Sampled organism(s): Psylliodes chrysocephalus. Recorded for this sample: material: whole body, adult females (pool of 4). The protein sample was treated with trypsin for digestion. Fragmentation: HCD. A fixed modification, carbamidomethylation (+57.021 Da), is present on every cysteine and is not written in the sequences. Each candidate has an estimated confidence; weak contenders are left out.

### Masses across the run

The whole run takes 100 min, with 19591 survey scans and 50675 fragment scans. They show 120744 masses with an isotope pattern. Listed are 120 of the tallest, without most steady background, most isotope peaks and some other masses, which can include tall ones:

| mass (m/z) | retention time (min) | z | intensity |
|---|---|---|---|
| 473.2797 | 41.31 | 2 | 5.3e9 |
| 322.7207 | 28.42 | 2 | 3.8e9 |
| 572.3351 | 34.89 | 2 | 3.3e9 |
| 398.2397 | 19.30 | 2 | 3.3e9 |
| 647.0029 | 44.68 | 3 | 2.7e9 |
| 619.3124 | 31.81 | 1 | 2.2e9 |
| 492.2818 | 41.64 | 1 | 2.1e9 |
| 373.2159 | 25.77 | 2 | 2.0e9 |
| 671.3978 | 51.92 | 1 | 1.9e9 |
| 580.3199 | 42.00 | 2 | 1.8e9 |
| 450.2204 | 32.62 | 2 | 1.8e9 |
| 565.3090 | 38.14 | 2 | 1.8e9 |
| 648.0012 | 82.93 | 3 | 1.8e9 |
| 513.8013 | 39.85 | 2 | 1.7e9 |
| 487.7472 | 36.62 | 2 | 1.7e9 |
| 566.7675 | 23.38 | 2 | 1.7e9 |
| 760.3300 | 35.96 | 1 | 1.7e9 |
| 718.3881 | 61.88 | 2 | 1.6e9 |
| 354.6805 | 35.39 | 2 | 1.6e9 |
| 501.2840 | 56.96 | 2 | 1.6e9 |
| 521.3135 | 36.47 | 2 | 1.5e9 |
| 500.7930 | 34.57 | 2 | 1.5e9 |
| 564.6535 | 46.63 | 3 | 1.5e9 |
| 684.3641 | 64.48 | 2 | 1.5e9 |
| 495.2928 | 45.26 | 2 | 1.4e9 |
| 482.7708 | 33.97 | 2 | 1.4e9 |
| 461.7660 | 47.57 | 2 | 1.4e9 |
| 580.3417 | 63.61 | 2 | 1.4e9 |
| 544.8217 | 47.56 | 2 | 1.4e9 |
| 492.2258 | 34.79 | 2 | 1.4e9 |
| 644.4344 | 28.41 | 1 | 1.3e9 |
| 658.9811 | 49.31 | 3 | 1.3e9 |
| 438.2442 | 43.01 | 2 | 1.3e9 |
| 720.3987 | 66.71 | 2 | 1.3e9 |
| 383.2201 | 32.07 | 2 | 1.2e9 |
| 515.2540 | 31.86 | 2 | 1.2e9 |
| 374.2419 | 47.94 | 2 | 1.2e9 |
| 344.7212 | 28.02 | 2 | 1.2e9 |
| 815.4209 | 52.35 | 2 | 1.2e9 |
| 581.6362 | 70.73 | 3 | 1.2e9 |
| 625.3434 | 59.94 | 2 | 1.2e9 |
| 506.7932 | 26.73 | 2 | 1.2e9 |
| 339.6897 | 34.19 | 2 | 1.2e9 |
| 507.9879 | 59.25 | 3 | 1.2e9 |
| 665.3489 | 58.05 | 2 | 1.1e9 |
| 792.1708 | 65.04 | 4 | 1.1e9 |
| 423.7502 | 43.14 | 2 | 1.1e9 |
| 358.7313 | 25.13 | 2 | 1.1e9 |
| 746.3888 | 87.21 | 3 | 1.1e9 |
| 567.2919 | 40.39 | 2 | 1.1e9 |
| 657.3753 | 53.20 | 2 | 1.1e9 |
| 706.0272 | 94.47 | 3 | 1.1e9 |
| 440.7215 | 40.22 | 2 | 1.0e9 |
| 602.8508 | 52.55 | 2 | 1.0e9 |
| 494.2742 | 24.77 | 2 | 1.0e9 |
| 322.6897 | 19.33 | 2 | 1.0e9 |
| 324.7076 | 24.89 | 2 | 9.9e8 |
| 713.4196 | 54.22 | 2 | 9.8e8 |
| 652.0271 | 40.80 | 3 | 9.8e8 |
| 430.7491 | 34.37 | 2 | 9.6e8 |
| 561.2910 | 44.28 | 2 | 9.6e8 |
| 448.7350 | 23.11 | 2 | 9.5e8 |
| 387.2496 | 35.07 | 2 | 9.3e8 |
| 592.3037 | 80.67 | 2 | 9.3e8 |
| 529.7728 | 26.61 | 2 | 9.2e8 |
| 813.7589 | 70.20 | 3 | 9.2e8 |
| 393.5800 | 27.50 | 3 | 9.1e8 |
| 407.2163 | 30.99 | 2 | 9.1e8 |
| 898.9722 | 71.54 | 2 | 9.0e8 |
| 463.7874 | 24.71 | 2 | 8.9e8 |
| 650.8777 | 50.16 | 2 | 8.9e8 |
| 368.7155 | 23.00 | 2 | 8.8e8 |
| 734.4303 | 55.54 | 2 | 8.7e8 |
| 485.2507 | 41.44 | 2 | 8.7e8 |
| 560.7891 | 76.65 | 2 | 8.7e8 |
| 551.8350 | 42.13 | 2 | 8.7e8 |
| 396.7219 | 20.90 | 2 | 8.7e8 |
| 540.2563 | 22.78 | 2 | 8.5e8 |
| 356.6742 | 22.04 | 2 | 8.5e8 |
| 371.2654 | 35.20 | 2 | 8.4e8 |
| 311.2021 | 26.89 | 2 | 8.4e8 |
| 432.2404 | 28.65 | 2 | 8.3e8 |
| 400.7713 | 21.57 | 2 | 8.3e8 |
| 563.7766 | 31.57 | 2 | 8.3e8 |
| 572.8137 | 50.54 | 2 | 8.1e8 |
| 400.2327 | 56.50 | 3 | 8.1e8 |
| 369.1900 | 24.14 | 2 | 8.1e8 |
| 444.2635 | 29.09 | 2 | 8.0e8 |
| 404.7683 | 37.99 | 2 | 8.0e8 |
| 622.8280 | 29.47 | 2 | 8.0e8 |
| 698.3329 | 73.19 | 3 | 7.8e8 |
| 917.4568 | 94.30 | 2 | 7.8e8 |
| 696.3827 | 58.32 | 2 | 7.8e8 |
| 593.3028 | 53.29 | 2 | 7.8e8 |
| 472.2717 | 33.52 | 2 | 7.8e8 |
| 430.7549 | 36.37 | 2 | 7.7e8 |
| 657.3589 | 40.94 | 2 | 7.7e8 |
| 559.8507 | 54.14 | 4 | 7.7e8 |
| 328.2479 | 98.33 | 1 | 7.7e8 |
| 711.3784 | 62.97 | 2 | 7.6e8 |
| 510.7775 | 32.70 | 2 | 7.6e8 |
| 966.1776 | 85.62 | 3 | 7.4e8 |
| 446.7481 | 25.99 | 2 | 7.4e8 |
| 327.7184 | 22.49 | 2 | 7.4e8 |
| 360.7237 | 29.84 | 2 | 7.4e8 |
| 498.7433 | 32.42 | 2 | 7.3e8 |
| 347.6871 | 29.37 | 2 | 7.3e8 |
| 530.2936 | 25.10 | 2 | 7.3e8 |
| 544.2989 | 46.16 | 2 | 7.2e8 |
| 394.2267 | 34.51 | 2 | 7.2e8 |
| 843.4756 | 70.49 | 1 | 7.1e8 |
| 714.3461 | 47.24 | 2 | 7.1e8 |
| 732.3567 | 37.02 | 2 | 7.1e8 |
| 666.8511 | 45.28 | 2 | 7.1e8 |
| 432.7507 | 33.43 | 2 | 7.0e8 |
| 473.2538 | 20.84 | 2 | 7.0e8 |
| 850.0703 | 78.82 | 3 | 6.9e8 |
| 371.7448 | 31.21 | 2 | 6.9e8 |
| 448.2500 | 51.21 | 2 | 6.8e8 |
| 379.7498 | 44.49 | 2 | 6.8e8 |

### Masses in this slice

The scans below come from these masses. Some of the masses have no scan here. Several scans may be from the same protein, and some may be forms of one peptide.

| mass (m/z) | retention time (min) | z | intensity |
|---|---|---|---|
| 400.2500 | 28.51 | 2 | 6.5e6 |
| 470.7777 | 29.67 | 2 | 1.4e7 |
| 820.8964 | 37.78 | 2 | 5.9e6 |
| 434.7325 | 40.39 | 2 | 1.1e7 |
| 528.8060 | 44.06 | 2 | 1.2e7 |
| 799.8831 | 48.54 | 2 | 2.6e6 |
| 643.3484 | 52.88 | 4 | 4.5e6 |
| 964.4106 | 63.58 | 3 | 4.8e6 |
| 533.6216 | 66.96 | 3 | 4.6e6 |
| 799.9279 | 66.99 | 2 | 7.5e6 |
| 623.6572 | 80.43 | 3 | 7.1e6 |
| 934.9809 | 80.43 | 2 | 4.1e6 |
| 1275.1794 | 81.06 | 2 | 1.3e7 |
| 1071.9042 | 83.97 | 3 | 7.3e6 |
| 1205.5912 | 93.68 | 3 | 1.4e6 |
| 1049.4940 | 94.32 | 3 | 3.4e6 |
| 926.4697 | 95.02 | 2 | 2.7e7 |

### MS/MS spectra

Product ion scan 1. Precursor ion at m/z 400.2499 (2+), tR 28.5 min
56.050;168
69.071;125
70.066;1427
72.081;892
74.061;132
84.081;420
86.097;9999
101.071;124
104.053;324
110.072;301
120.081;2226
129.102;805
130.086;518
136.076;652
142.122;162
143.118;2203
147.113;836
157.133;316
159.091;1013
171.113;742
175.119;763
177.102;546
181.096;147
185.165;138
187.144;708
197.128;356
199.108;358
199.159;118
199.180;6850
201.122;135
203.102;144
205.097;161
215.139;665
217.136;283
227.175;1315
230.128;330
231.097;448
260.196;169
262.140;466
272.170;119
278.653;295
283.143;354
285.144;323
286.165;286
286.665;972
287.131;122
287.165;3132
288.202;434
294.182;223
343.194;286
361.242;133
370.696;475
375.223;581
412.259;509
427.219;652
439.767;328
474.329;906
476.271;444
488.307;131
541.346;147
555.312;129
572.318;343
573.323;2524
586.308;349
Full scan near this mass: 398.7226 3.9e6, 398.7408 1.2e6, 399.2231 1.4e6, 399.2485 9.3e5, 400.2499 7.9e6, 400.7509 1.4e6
Shortlist:
* LIPTLDK 0.55
* LLPTIDK 0.20
* something else 0.25
Fragment matches, assuming the first: P immonium at 70.066, T immonium at 74.061, K-NH3 immonium at 84.081, L/I immonium at 86.097, y1-H2O at 129.102, y1-NH3 at 130.086, y1 at 147.113, int(PT-CO) at 171.113, int(PT-H2O) at 181.096, int(TL-CO) at 187.144, int(TL-H2O) at 197.128, int(PT) at 199.108, a2 at 199.180, int(TL) at 215.139, b2 at 227.175, y4-NH3++ at 230.128, y2 at 262.140, y5-NH3++ at 278.653, y5++ at 287.165, y3 at 375.223, int(PTLD) at 427.219, y4 at 476.271, y5-H2O at 555.312, y5 at 573.323

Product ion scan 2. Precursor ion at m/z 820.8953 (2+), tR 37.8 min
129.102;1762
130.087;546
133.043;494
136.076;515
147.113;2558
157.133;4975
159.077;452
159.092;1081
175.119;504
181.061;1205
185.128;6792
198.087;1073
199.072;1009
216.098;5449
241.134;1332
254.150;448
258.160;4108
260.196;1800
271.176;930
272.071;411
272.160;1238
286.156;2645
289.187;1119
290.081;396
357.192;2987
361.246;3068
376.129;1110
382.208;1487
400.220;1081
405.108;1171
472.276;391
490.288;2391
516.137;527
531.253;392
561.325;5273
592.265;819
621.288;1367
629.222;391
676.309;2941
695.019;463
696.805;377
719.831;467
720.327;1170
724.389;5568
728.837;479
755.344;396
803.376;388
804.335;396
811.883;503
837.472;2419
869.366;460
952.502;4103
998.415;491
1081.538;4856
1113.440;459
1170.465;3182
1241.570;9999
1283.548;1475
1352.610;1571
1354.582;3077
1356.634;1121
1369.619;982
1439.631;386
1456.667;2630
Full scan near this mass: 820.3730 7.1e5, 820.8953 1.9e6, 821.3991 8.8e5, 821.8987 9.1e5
Shortlist:
* LASQCEDLYAETLK 0.99
Fragment matches: y1-H2O at 129.102, y1-NH3 at 130.087, C(cam) immonium at 133.043, Y immonium at 136.076, y1 at 147.113, a2 at 157.133, int(AS) at 159.077, b2 at 185.128, int(SQ-H2O) at 198.087, int(SQ) at 216.098, b3-H2O at 254.150, y2 at 260.196, int(CE-H2O) at 272.071, b3 at 272.160, int(CE) at 290.081, y3 at 361.246, int(SQC) at 376.129, b4-H2O at 382.208, b4 at 400.220, int(CED) at 405.108, y4-H2O at 472.276, y4 at 490.288, y5 at 561.325, y10++ at 621.288, y11-H2O++ at 676.309, y12-H2O++ at 719.831, y12-NH3++ at 720.327, y6 at 724.389, y12++ at 728.837, y13-H2O++ at 755.344, precursor-H2O++ at 811.883, y7 at 837.472, y8 at 952.502, y9 at 1081.538, y10 at 1241.570, y11-NH3 at 1352.610, y11 at 1369.619, y12-NH3 at 1439.631, y12 at 1456.667
Looks chimeric with: WVAIGDENYGEGSSR [z=2] - y1 at 175.119, b2 at 286.156, b3 at 357.192, y6 at 592.265, y9 at 998.415, y10 at 1113.440, y11 at 1170.465, y12 at 1283.548, y13 at 1354.582

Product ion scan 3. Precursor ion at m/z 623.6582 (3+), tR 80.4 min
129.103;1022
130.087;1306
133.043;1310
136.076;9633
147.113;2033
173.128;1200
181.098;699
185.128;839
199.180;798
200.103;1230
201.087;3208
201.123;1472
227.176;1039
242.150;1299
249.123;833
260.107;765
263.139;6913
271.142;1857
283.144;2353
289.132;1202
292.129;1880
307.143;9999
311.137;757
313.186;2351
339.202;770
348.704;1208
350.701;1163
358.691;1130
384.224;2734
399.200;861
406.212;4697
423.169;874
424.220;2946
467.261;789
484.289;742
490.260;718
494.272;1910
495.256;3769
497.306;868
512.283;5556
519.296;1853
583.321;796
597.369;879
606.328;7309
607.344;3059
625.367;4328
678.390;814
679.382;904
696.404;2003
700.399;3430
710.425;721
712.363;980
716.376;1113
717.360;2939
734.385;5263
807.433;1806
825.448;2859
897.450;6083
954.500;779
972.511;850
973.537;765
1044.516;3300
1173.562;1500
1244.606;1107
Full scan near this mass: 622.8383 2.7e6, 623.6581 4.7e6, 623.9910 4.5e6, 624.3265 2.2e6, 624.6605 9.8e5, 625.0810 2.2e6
Shortlist:
* QAALGAIAEFYQSLVCK 0.99
Fragment matches: y1-H2O at 129.103, y1-NH3 at 130.087, C(cam) immonium at 133.043, Y immonium at 136.076, y1 at 147.113, int(SL-CO) at 173.128, int(AL) at 185.128, b2 at 200.103, int(AE) at 201.087, int(SL) at 201.123, int(ALG) at 242.150, int(VC) at 260.107, b3 at 271.142, int(FY-CO) at 283.144, y2-H2O at 289.132, int(YQ) at 292.129, y2 at 307.143, int(FY) at 311.137, int(AALG) at 313.186, y6-H2O++ at 358.691, b4 at 384.224, y3 at 406.212, b5-NH3 at 424.220, a6 at 484.289, b6-H2O at 494.272, b6-NH3 at 495.256, b6 at 512.283, y4 at 519.296, a7 at 597.369, y5 at 606.328, b7 at 625.367, b8-H2O at 678.390, b8-NH3 at 679.382, b8 at 696.404, y6-H2O at 716.376, y6-NH3 at 717.360, y6 at 734.385, b9-H2O at 807.433, b9 at 825.448, y7 at 897.450, b10-H2O at 954.500, b10 at 972.511, y8 at 1044.516, y9 at 1173.562, y10 at 1244.606

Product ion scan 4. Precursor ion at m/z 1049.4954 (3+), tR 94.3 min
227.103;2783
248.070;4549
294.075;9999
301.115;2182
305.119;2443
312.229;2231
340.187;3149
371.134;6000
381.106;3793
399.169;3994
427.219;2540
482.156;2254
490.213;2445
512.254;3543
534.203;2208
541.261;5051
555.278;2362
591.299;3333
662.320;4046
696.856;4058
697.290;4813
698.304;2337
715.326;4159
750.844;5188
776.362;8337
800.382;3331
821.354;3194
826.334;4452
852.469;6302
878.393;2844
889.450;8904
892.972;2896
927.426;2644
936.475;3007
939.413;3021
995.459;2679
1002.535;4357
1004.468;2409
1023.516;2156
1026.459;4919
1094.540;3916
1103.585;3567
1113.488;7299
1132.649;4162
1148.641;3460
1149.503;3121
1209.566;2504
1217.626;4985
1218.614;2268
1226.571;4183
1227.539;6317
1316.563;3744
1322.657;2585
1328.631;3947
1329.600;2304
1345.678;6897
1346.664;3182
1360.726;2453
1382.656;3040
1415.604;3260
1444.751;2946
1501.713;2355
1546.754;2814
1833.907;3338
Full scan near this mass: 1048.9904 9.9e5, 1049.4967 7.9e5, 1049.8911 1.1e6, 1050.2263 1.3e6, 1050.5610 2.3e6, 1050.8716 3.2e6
Shortlist:
* GGPFMGGSDPNLADLAVYGVLSSIEGCDAFK isolated at M+2 0.90
Fragment matches: b5 at 490.213, y6 at 697.290, y7 at 826.334, y8 at 939.413, y9 at 1026.459, y10 at 1113.488, y11-NH3 at 1209.566, y23-H2O++ at 1218.614, y11 at 1226.571, b14 at 1316.563, y13 at 1382.656

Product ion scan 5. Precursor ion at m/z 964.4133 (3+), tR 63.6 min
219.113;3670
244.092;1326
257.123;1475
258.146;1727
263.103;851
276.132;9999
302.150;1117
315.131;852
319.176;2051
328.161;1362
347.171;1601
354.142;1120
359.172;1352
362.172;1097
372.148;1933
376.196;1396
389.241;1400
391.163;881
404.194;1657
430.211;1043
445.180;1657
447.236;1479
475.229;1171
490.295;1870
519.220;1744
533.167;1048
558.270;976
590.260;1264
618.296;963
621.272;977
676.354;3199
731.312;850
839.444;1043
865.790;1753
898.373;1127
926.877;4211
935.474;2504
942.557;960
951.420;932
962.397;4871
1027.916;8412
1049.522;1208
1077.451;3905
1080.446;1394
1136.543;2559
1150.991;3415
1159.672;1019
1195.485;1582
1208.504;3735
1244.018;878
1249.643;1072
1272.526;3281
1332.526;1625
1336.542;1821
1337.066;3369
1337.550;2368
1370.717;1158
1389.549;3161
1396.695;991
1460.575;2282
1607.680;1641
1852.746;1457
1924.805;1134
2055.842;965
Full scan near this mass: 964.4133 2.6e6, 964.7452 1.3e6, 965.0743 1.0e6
Shortlist:
* AFGAGADFVMAGGMFAGHDECDGETIEK isolated at M+1 0.99
Fragment matches: b2 at 219.113, int(GAD) at 244.092, int(GAGA) at 257.123, y2-H2O at 258.146, int(DF) at 263.103, b3 at 276.132, int(AGAD) at 315.131, a4 at 319.176, b4 at 347.171, int(VMAG) at 359.172, int(DFV) at 362.172, a5 at 376.196, y3 at 389.241, int(GADF) at 391.163, b5 at 404.194, a6 at 447.236, b6 at 475.229, y4 at 490.295, b7 at 590.260, y6 at 676.354, y16++ at 898.373, y17++ at 926.877, y8 at 951.420, y18++ at 962.397, y19++ at 1027.916, y20++ at 1077.451, y9 at 1080.446, y21++ at 1150.991, y10 at 1195.485, y22++ at 1208.504, y23++ at 1244.018, y24++ at 1272.526, y11 at 1332.526, y26++ at 1336.542, y12 at 1389.549, y13 at 1460.575, y14 at 1607.680, y17 at 1852.746

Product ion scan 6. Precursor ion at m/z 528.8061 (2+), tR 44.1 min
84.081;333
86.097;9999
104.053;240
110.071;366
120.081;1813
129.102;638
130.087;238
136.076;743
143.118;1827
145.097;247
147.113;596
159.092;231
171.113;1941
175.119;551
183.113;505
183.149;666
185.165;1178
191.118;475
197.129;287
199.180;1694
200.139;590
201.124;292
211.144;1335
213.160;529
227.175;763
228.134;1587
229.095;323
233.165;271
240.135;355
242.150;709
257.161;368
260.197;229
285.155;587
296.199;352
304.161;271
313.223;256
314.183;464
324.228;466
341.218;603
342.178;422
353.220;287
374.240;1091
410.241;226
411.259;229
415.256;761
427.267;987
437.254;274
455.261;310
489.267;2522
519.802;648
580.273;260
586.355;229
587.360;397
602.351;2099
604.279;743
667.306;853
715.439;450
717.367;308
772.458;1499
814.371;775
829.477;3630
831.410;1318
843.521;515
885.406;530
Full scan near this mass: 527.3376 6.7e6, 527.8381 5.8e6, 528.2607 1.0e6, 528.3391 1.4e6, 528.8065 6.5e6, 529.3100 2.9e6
Shortlist:
* NILNVNELK 0.60
* something else 0.40
Fragment matches: K-NH3 immonium at 84.081, L/I immonium at 86.097, y1-H2O at 129.102, y1-NH3 at 130.087, y1 at 147.113, a2 at 200.139, b2 at 228.134, y2 at 260.197, a3 at 313.223, b3 at 341.218, a4 at 427.267, b4-H2O at 437.254, b4 at 455.261, precursor-H2O++ at 519.802, y5 at 602.351, y7 at 829.477
Looks chimeric with: GLAFSFEER [z=2] - b2 at 171.113, y1 at 175.119, b3 at 242.150, y2 at 304.161, y4 at 580.273, y5 at 667.306, y6 at 814.371, y7 at 885.406

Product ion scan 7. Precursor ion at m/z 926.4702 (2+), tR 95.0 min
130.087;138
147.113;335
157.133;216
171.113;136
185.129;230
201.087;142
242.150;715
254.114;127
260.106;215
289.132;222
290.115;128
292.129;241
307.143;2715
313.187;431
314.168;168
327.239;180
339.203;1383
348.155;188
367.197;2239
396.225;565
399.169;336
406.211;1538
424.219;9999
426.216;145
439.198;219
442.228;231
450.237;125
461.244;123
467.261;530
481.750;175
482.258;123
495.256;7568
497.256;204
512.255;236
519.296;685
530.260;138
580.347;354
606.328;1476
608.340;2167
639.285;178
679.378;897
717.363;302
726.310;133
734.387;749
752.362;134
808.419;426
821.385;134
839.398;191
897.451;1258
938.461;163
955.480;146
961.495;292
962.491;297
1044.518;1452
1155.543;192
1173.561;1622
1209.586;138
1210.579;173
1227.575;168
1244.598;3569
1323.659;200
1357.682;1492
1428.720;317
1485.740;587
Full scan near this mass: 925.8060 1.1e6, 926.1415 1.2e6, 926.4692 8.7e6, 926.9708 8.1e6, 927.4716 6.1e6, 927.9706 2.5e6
Relative to scan 3, the neutral mass is about 17.03 Da lighter. The peaks in common include that scan's y3, y4, y5, y6, y7, y8, y9 and y10. Moved by the same mass: scan 3's b3 to 254.114, b4 to 367.197, b6 to 495.256, b7 to 608.340, b8 to 679.378.
Shortlist:
* [Gln->pyro-Glu]-QAALGAIAEFYQSLVCK 0.99
Fragment matches: y1-NH3 at 130.087, y1 at 147.113, int(AL-CO) at 157.133, int(LG) at 171.113, int(AL) at 185.129, int(AE) at 201.087, int(ALG) at 242.150, b3 at 254.114, int(VC) at 260.106, y2-H2O at 289.132, y2-NH3 at 290.115, int(YQ) at 292.129, y2 at 307.143, int(AALG) at 313.187, int(IAE) at 314.168, a4 at 339.203, int(AEF) at 348.155, b4 at 367.197, a5 at 396.225, y3 at 406.211, b5 at 424.219, int(FYQ) at 439.198, a6 at 467.261, b6 at 495.256, y4 at 519.296, a7 at 580.347, y5 at 606.328, b7 at 608.340, b8 at 679.378, y6-NH3 at 717.363, y6 at 734.387, b9 at 808.419, y7 at 897.451, b10-NH3 at 938.461, b10 at 955.480, y8 at 1044.518, y9-H2O at 1155.543, y9 at 1173.561, y10-NH3 at 1227.575, y10 at 1244.598, y11 at 1357.682, y12 at 1428.720, y13 at 1485.740

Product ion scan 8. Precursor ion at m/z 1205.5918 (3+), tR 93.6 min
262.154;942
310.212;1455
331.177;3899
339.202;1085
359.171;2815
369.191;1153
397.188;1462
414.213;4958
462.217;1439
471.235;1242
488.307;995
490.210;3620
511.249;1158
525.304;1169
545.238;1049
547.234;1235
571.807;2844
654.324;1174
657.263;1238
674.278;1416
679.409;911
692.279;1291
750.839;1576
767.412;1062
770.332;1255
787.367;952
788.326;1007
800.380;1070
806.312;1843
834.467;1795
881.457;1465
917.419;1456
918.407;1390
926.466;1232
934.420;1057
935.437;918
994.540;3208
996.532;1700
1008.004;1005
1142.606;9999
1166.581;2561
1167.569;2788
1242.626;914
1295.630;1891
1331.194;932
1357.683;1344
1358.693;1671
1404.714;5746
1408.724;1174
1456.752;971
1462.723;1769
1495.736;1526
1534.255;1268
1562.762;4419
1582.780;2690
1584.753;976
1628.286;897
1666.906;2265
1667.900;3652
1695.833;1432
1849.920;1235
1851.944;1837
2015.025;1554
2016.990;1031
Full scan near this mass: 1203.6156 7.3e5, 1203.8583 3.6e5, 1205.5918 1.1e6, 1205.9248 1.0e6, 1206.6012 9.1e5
Shortlist:
* GGPFMGGSDPNLADLAVYGVLSSIEGCDAFKDILK isolated at M+1 0.90
Fragment matches: a4 at 331.177, b4 at 359.171, a5 at 462.217, y4 at 488.307, b5 at 490.210, int(PNLAD) at 511.249, b6 at 547.234, b9 at 806.312, y17++ at 926.466, y18++ at 1008.004, y10 at 1166.581, y23++ at 1242.626, y11 at 1295.630, y26++ at 1404.714, y12 at 1408.724, y13 at 1495.736, y29++ at 1534.255, y30++ at 1562.762, y14 at 1582.780, y31++ at 1628.286, y15 at 1695.833, y17 at 1851.944, y18 at 2015.025

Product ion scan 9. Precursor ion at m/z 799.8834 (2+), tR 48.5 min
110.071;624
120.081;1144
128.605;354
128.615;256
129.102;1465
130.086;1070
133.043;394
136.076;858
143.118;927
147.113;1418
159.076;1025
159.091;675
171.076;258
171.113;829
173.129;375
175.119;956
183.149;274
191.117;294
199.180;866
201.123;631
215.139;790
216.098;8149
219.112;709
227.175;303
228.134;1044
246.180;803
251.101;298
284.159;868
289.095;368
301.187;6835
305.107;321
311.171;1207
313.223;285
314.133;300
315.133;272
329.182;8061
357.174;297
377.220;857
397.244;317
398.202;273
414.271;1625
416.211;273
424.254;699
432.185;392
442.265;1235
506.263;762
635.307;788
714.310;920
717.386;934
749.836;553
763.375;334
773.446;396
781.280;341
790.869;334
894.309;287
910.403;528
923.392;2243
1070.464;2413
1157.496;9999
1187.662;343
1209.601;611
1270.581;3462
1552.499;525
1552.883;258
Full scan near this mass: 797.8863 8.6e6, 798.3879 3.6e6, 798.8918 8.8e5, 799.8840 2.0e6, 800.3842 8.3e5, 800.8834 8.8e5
Shortlist:
* TGGLISFCQEEMVK 0.99
Fragment matches: F immonium at 120.081, y1-H2O at 129.102, y1-NH3 at 130.086, C(cam) immonium at 133.043, int(GL-CO) at 143.118, y1 at 147.113, b2 at 159.076, int(GL) at 171.113, int(IS-CO) at 173.129, int(LI-CO) at 199.180, int(IS) at 201.123, b3 at 216.098, int(LI) at 227.175, int(GGL) at 228.134, y2 at 246.180, int(CQ) at 289.095, a4 at 301.187, b4-H2O at 311.171, b4 at 329.182, y3 at 377.220, a5 at 414.271, b5-H2O at 424.254, b5 at 442.265, y4 at 506.263, y5 at 635.307, precursor-H2O++ at 790.869, y7 at 923.392, y8 at 1070.464, y9 at 1157.496, y10 at 1270.581

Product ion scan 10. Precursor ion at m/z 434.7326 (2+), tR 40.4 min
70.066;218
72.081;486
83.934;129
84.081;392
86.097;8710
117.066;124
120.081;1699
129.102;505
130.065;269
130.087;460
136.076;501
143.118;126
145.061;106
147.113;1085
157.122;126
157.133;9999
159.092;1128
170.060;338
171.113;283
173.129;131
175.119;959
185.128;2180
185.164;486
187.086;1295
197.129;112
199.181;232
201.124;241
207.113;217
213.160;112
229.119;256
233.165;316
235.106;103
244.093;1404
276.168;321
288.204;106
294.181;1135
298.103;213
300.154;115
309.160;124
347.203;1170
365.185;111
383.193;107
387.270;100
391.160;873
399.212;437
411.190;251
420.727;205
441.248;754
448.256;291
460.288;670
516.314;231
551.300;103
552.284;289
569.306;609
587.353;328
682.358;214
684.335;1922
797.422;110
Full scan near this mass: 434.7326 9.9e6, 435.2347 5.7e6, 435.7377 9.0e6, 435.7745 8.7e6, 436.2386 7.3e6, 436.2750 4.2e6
Shortlist:
* ALDQFFK 0.99
Fragment matches: K-NH3 immonium at 84.081, L/I immonium at 86.097, F immonium at 120.081, y1-H2O at 129.102, y1-NH3 at 130.087, y1 at 147.113, a2 at 157.133, b2 at 185.128, int(LD-CO) at 201.124, int(LD) at 229.119, int(DQ) at 244.093, y2-H2O at 276.168, y2 at 294.181, b3 at 300.154, int(DQF) at 391.160, y6++ at 399.212, b4-NH3 at 411.190, y3 at 441.248, y4-H2O at 551.300, y4-NH3 at 552.284, y4 at 569.306, y5 at 684.335, y6 at 797.422

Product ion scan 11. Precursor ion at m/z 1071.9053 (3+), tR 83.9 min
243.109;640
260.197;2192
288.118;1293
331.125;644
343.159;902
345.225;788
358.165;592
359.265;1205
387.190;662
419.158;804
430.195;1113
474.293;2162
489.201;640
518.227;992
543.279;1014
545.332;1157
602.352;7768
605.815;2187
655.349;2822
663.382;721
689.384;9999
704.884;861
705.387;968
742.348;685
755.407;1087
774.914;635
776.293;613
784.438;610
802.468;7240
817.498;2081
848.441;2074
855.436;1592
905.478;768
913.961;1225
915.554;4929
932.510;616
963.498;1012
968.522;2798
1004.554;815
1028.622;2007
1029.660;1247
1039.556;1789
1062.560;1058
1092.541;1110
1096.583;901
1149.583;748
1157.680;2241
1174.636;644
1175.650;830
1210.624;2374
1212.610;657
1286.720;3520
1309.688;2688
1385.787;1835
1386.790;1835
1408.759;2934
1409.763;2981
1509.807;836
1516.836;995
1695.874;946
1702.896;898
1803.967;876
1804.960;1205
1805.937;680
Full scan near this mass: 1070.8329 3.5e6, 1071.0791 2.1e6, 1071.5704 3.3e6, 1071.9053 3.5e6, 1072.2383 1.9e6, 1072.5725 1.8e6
Shortlist:
* AAYPTHTIIAGNVVTGEMVEELILSGADVIK isolated at M+2 0.99
Fragment matches: int(AGN) at 243.109, y2 at 260.197, int(TGE) at 288.118, int(SGAD) at 331.125, y3 at 359.265, int(VTGE) at 387.190, int(TGEM) at 419.158, y4 at 474.293, int(EMVE) at 489.201, y5 at 545.332, y6 at 602.352, b12++ at 605.815, b13++ at 655.349, int(PTHTII) at 663.382, y7 at 689.384, b14++ at 704.884, b14++ isotope at 705.387, b7 at 742.348, b15++ at 755.407, b16-H2O++ at 774.914, y8 at 802.468, b17++ at 848.441, b8 at 855.436, b18++ at 913.961, y9 at 915.554, b19++ at 963.498, b9 at 968.522, b10 at 1039.556, b21++ at 1092.541, b11 at 1096.583, y11 at 1157.680, b12 at 1210.624, y12 at 1286.720, b13 at 1309.688, y13 at 1385.787, y13 isotope at 1386.790, b14 at 1408.759, b14 isotope at 1409.763, b15 at 1509.807, y14 at 1516.836, b17 at 1695.874, y16 at 1702.896

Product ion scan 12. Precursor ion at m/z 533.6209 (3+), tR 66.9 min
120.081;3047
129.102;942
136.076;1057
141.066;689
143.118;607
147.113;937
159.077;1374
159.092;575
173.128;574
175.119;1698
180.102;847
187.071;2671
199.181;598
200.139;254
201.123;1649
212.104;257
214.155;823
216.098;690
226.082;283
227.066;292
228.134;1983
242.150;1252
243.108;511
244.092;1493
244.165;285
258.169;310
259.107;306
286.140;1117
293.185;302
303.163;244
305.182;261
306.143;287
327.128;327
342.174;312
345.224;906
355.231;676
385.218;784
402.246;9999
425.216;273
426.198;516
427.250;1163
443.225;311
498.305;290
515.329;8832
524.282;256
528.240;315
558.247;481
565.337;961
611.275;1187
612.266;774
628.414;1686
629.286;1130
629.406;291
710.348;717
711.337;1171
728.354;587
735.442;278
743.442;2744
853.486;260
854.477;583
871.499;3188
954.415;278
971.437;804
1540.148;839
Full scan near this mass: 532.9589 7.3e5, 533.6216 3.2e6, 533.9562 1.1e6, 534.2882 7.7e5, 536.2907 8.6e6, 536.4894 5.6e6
Shortlist:
* GEVQNTVQDILGGLR 0.99
Fragment matches: a2 at 159.077, int(TV-CO) at 173.128, y1 at 175.119, b2 at 187.071, int(VQ-CO) at 200.139, int(TV) at 201.123, int(NT) at 216.098, int(VQ) at 228.134, int(QN) at 243.108, int(QD) at 244.092, y5++ at 258.169, b3 at 286.140, int(VQN) at 342.174, y3 at 345.224, y4-NH3 at 385.218, y4 at 402.246, y8-H2O++ at 427.250, int(VQNT) at 443.225, y5-NH3 at 498.305, y5 at 515.329, b5 at 528.240, b6-H2O at 611.275, b6-NH3 at 612.266, y6 at 628.414, b6 at 629.286, b7-H2O at 710.348, b7-NH3 at 711.337, b7 at 728.354, y7 at 743.442, y8-H2O at 853.486, y8-NH3 at 854.477, y8 at 871.499, b9-NH3 at 954.415, b9 at 971.437

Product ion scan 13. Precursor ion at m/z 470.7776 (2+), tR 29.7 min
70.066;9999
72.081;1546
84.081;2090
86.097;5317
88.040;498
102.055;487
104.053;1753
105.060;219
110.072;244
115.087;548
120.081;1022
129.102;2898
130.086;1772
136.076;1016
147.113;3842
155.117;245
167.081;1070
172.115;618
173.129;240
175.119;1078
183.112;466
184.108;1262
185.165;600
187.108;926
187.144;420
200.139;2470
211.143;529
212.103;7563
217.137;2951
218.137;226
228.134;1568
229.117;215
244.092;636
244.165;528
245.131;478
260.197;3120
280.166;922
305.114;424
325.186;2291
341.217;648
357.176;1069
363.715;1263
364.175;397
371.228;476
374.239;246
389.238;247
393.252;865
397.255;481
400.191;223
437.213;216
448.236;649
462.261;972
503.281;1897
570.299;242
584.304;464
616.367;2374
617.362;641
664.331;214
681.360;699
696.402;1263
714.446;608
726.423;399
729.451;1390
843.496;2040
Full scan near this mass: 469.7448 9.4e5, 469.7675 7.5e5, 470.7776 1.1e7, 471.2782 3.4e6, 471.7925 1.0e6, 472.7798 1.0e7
Shortlist:
* PNIINEIK 0.99
Fragment matches: P immonium at 70.066, K-NH3 immonium at 84.081, L/I immonium at 86.097, E immonium at 102.055, y1-H2O at 129.102, y1-NH3 at 130.086, y1 at 147.113, a2 at 184.108, int(NI-CO) at 200.139, b2 at 212.103, int(NI) at 228.134, int(NE) at 244.092, y2 at 260.197, b3 at 325.186, int(NII) at 341.217, int(INE) at 357.176, y3-H2O at 371.228, y3 at 389.238, precursor-NH3++ at 462.261, y4 at 503.281, y5 at 616.367, b6-NH3 at 664.331, b6 at 681.360, y6 at 729.451, y7 at 843.496

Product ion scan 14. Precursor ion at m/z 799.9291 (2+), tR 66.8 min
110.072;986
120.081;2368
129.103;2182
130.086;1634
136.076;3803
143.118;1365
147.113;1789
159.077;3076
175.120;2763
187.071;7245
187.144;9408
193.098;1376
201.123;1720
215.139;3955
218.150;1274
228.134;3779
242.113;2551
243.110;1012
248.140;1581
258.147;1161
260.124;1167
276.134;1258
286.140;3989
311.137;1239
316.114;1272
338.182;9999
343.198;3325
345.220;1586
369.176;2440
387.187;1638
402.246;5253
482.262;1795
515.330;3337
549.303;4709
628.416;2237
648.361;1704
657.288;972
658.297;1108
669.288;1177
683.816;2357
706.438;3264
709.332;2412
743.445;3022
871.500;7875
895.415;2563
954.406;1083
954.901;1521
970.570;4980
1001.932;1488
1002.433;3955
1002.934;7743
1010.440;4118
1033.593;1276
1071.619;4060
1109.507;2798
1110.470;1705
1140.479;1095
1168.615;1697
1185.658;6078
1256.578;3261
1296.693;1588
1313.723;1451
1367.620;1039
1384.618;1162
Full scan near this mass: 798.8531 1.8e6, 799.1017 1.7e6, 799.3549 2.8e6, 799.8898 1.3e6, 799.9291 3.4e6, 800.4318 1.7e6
The same neutral mass as scan 12, in a different charge state and at about the same time. Recurring here: that scan's b2, b3, y1, y4, y5, y6, y7 and y8.
Shortlist:
* GEVQNTVQDILGGLR 0.99
Fragment matches: a2 at 159.077, y1 at 175.120, b2 at 187.071, int(LGG) at 228.134, a3 at 258.147, b3 at 286.140, y4 at 402.246, y5 at 515.330, y6 at 628.416, y12-H2O++ at 648.361, y7 at 743.445, y8 at 871.500, y9 at 970.570, y10 at 1071.619, y11 at 1185.658, y12-NH3 at 1296.693, y12 at 1313.723
Looks chimeric with: TIQFVDWCPTGFK [z=2] - y1 at 147.113, b2 at 215.139, b3 at 343.198, y5 at 549.303, y6 at 709.332, y7 at 895.415, y8 at 1010.440, y9 at 1109.507, y10 at 1256.578

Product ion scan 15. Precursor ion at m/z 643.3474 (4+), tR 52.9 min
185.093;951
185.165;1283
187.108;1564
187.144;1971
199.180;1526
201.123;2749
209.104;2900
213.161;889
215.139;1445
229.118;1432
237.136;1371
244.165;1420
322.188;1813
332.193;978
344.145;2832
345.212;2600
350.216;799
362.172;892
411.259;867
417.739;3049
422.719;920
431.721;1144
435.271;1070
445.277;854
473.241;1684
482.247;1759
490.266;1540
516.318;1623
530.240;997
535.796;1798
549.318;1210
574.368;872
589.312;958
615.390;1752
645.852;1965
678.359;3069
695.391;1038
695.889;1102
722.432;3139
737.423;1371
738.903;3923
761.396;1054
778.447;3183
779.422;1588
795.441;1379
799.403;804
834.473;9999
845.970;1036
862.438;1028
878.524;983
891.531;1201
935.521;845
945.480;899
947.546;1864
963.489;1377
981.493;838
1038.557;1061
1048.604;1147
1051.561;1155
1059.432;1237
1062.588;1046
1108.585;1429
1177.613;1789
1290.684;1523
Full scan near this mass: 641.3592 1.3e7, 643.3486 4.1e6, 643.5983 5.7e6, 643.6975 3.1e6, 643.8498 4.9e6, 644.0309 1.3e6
Shortlist:
* AHILNETTTISVLDDIPYTKPTK 0.99
Fragment matches: int(VL-CO) at 185.165, int(SV) at 187.108, int(TI-CO) at 187.144, int(IS) at 201.123, b2 at 209.104, int(VL) at 213.161, int(TI) at 215.139, int(LD) at 229.118, b3 at 322.188, int(LDD) at 344.145, y3 at 345.212, int(PYT) at 362.172, y7++ at 417.739, b8-H2O++ at 431.721, b4 at 435.271, b9-H2O++ at 482.247, int(PYTK) at 490.266, b5 at 549.318, y10++ at 589.312, y11++ at 645.852, b6 at 678.359, y12++ at 695.391, y12++ isotope at 695.889, y6 at 737.423, y13++ at 738.903, b7-H2O at 761.396, y14++ at 795.441, y7 at 834.473, y15++ at 845.970, b8-H2O at 862.438, y8 at 947.546, b9-H2O at 963.489, b9 at 981.493, y9 at 1062.588, y10 at 1177.613, y11 at 1290.684

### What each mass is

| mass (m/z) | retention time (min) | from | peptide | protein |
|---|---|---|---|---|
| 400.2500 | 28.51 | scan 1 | LIPTLDK (uncertain) | AB hydrolase-1 domain-containing protein (A0A9P0D7Y3), if the peptide is right |
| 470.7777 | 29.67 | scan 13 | PNIINEIK | GMP reductase (A0A9P0GF75) |
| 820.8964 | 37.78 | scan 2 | LASQCEDLYAETLK | BRO1 domain-containing protein (A0A9P0CPY3) |
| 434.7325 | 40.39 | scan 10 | ALDQFFK | AB hydrolase-1 domain-containing protein (A0A9P0D7Y3) |
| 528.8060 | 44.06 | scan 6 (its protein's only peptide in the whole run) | NILNVNELK (uncertain) | GPI transamidase component PIG-S (A0A9P0GBI3), if the peptide is right (rests on one peptide) |
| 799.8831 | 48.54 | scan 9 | TGGLISFCQEEMVK | AB hydrolase-1 domain-containing protein (A0A9P0D7Y3) |
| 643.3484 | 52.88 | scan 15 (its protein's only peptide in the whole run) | AHILNETTTISVLDDIPYTKPTK | Prostaglandin E synthase 2 (A0A9P0G2U3) (rests on one peptide) |
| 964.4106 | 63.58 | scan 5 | AFGAGADFVMAGGMFAGHDECDGETIEK isolated at M+1 | GMP reductase (A0A9P0GF75) |
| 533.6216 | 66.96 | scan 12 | GEVQNTVQDILGGLR | GMP reductase (A0A9P0GF75) |
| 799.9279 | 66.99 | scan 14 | GEVQNTVQDILGGLR | GMP reductase (A0A9P0GF75) |
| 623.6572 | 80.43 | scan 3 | QAALGAIAEFYQSLVCK | BRO1 domain-containing protein (A0A9P0CPY3) |
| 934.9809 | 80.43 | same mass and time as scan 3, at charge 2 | QAALGAIAEFYQSLVCK | BRO1 domain-containing protein (A0A9P0CPY3) |
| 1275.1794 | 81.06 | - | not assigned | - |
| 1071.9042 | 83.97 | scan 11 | AAYPTHTIIAGNVVTGEMVEELILSGADVIK isolated at M+2 | GMP reductase (A0A9P0GF75) |
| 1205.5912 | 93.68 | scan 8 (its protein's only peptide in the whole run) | GGPFMGGSDPNLADLAVYGVLSSIEGCDAFKDILK isolated at M+1 | Prostaglandin E synthase 2 (A0A9P0G2U3) (rests on one peptide) |
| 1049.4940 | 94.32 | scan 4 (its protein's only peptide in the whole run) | GGPFMGGSDPNLADLAVYGVLSSIEGCDAFK isolated at M+2 | Prostaglandin E synthase 2 (A0A9P0G2U3) (rests on one peptide) |
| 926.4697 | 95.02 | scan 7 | [Gln->pyro-Glu]-QAALGAIAEFYQSLVCK | BRO1 domain-containing protein (A0A9P0CPY3) |

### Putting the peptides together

- Scans 2, 3 and 7: 2 peptides of BRO1 domain-containing protein (PSYICH_LOCUS7960, A0A9P0CPY3). These scans cover residues 49-62 and 85-101 of its 633 residues.
- Scans 4, 8 and 15: 3 peptides of Prostaglandin E synthase 2 (PSYICH_LOCUS474, A0A9P0G2U3). These scans cover residues 64-86 and 323-357 of its 381 residues.
- Scans 5, 11, 12, 13 and 14: 4 peptides of GMP reductase (PSYICH_LOCUS10874, A0A9P0GF75). These scans cover residues 2-9, 147-177, 231-258 and 299-313 of its 345 residues.
- Scans 9 and 10: 2 peptides of AB hydrolase-1 domain-containing protein (PSYICH_LOCUS15651, A0A9P0D7Y3). These scans cover residues 166-172 and 236-249 of its 350 residues. Scan 1 may belong here too.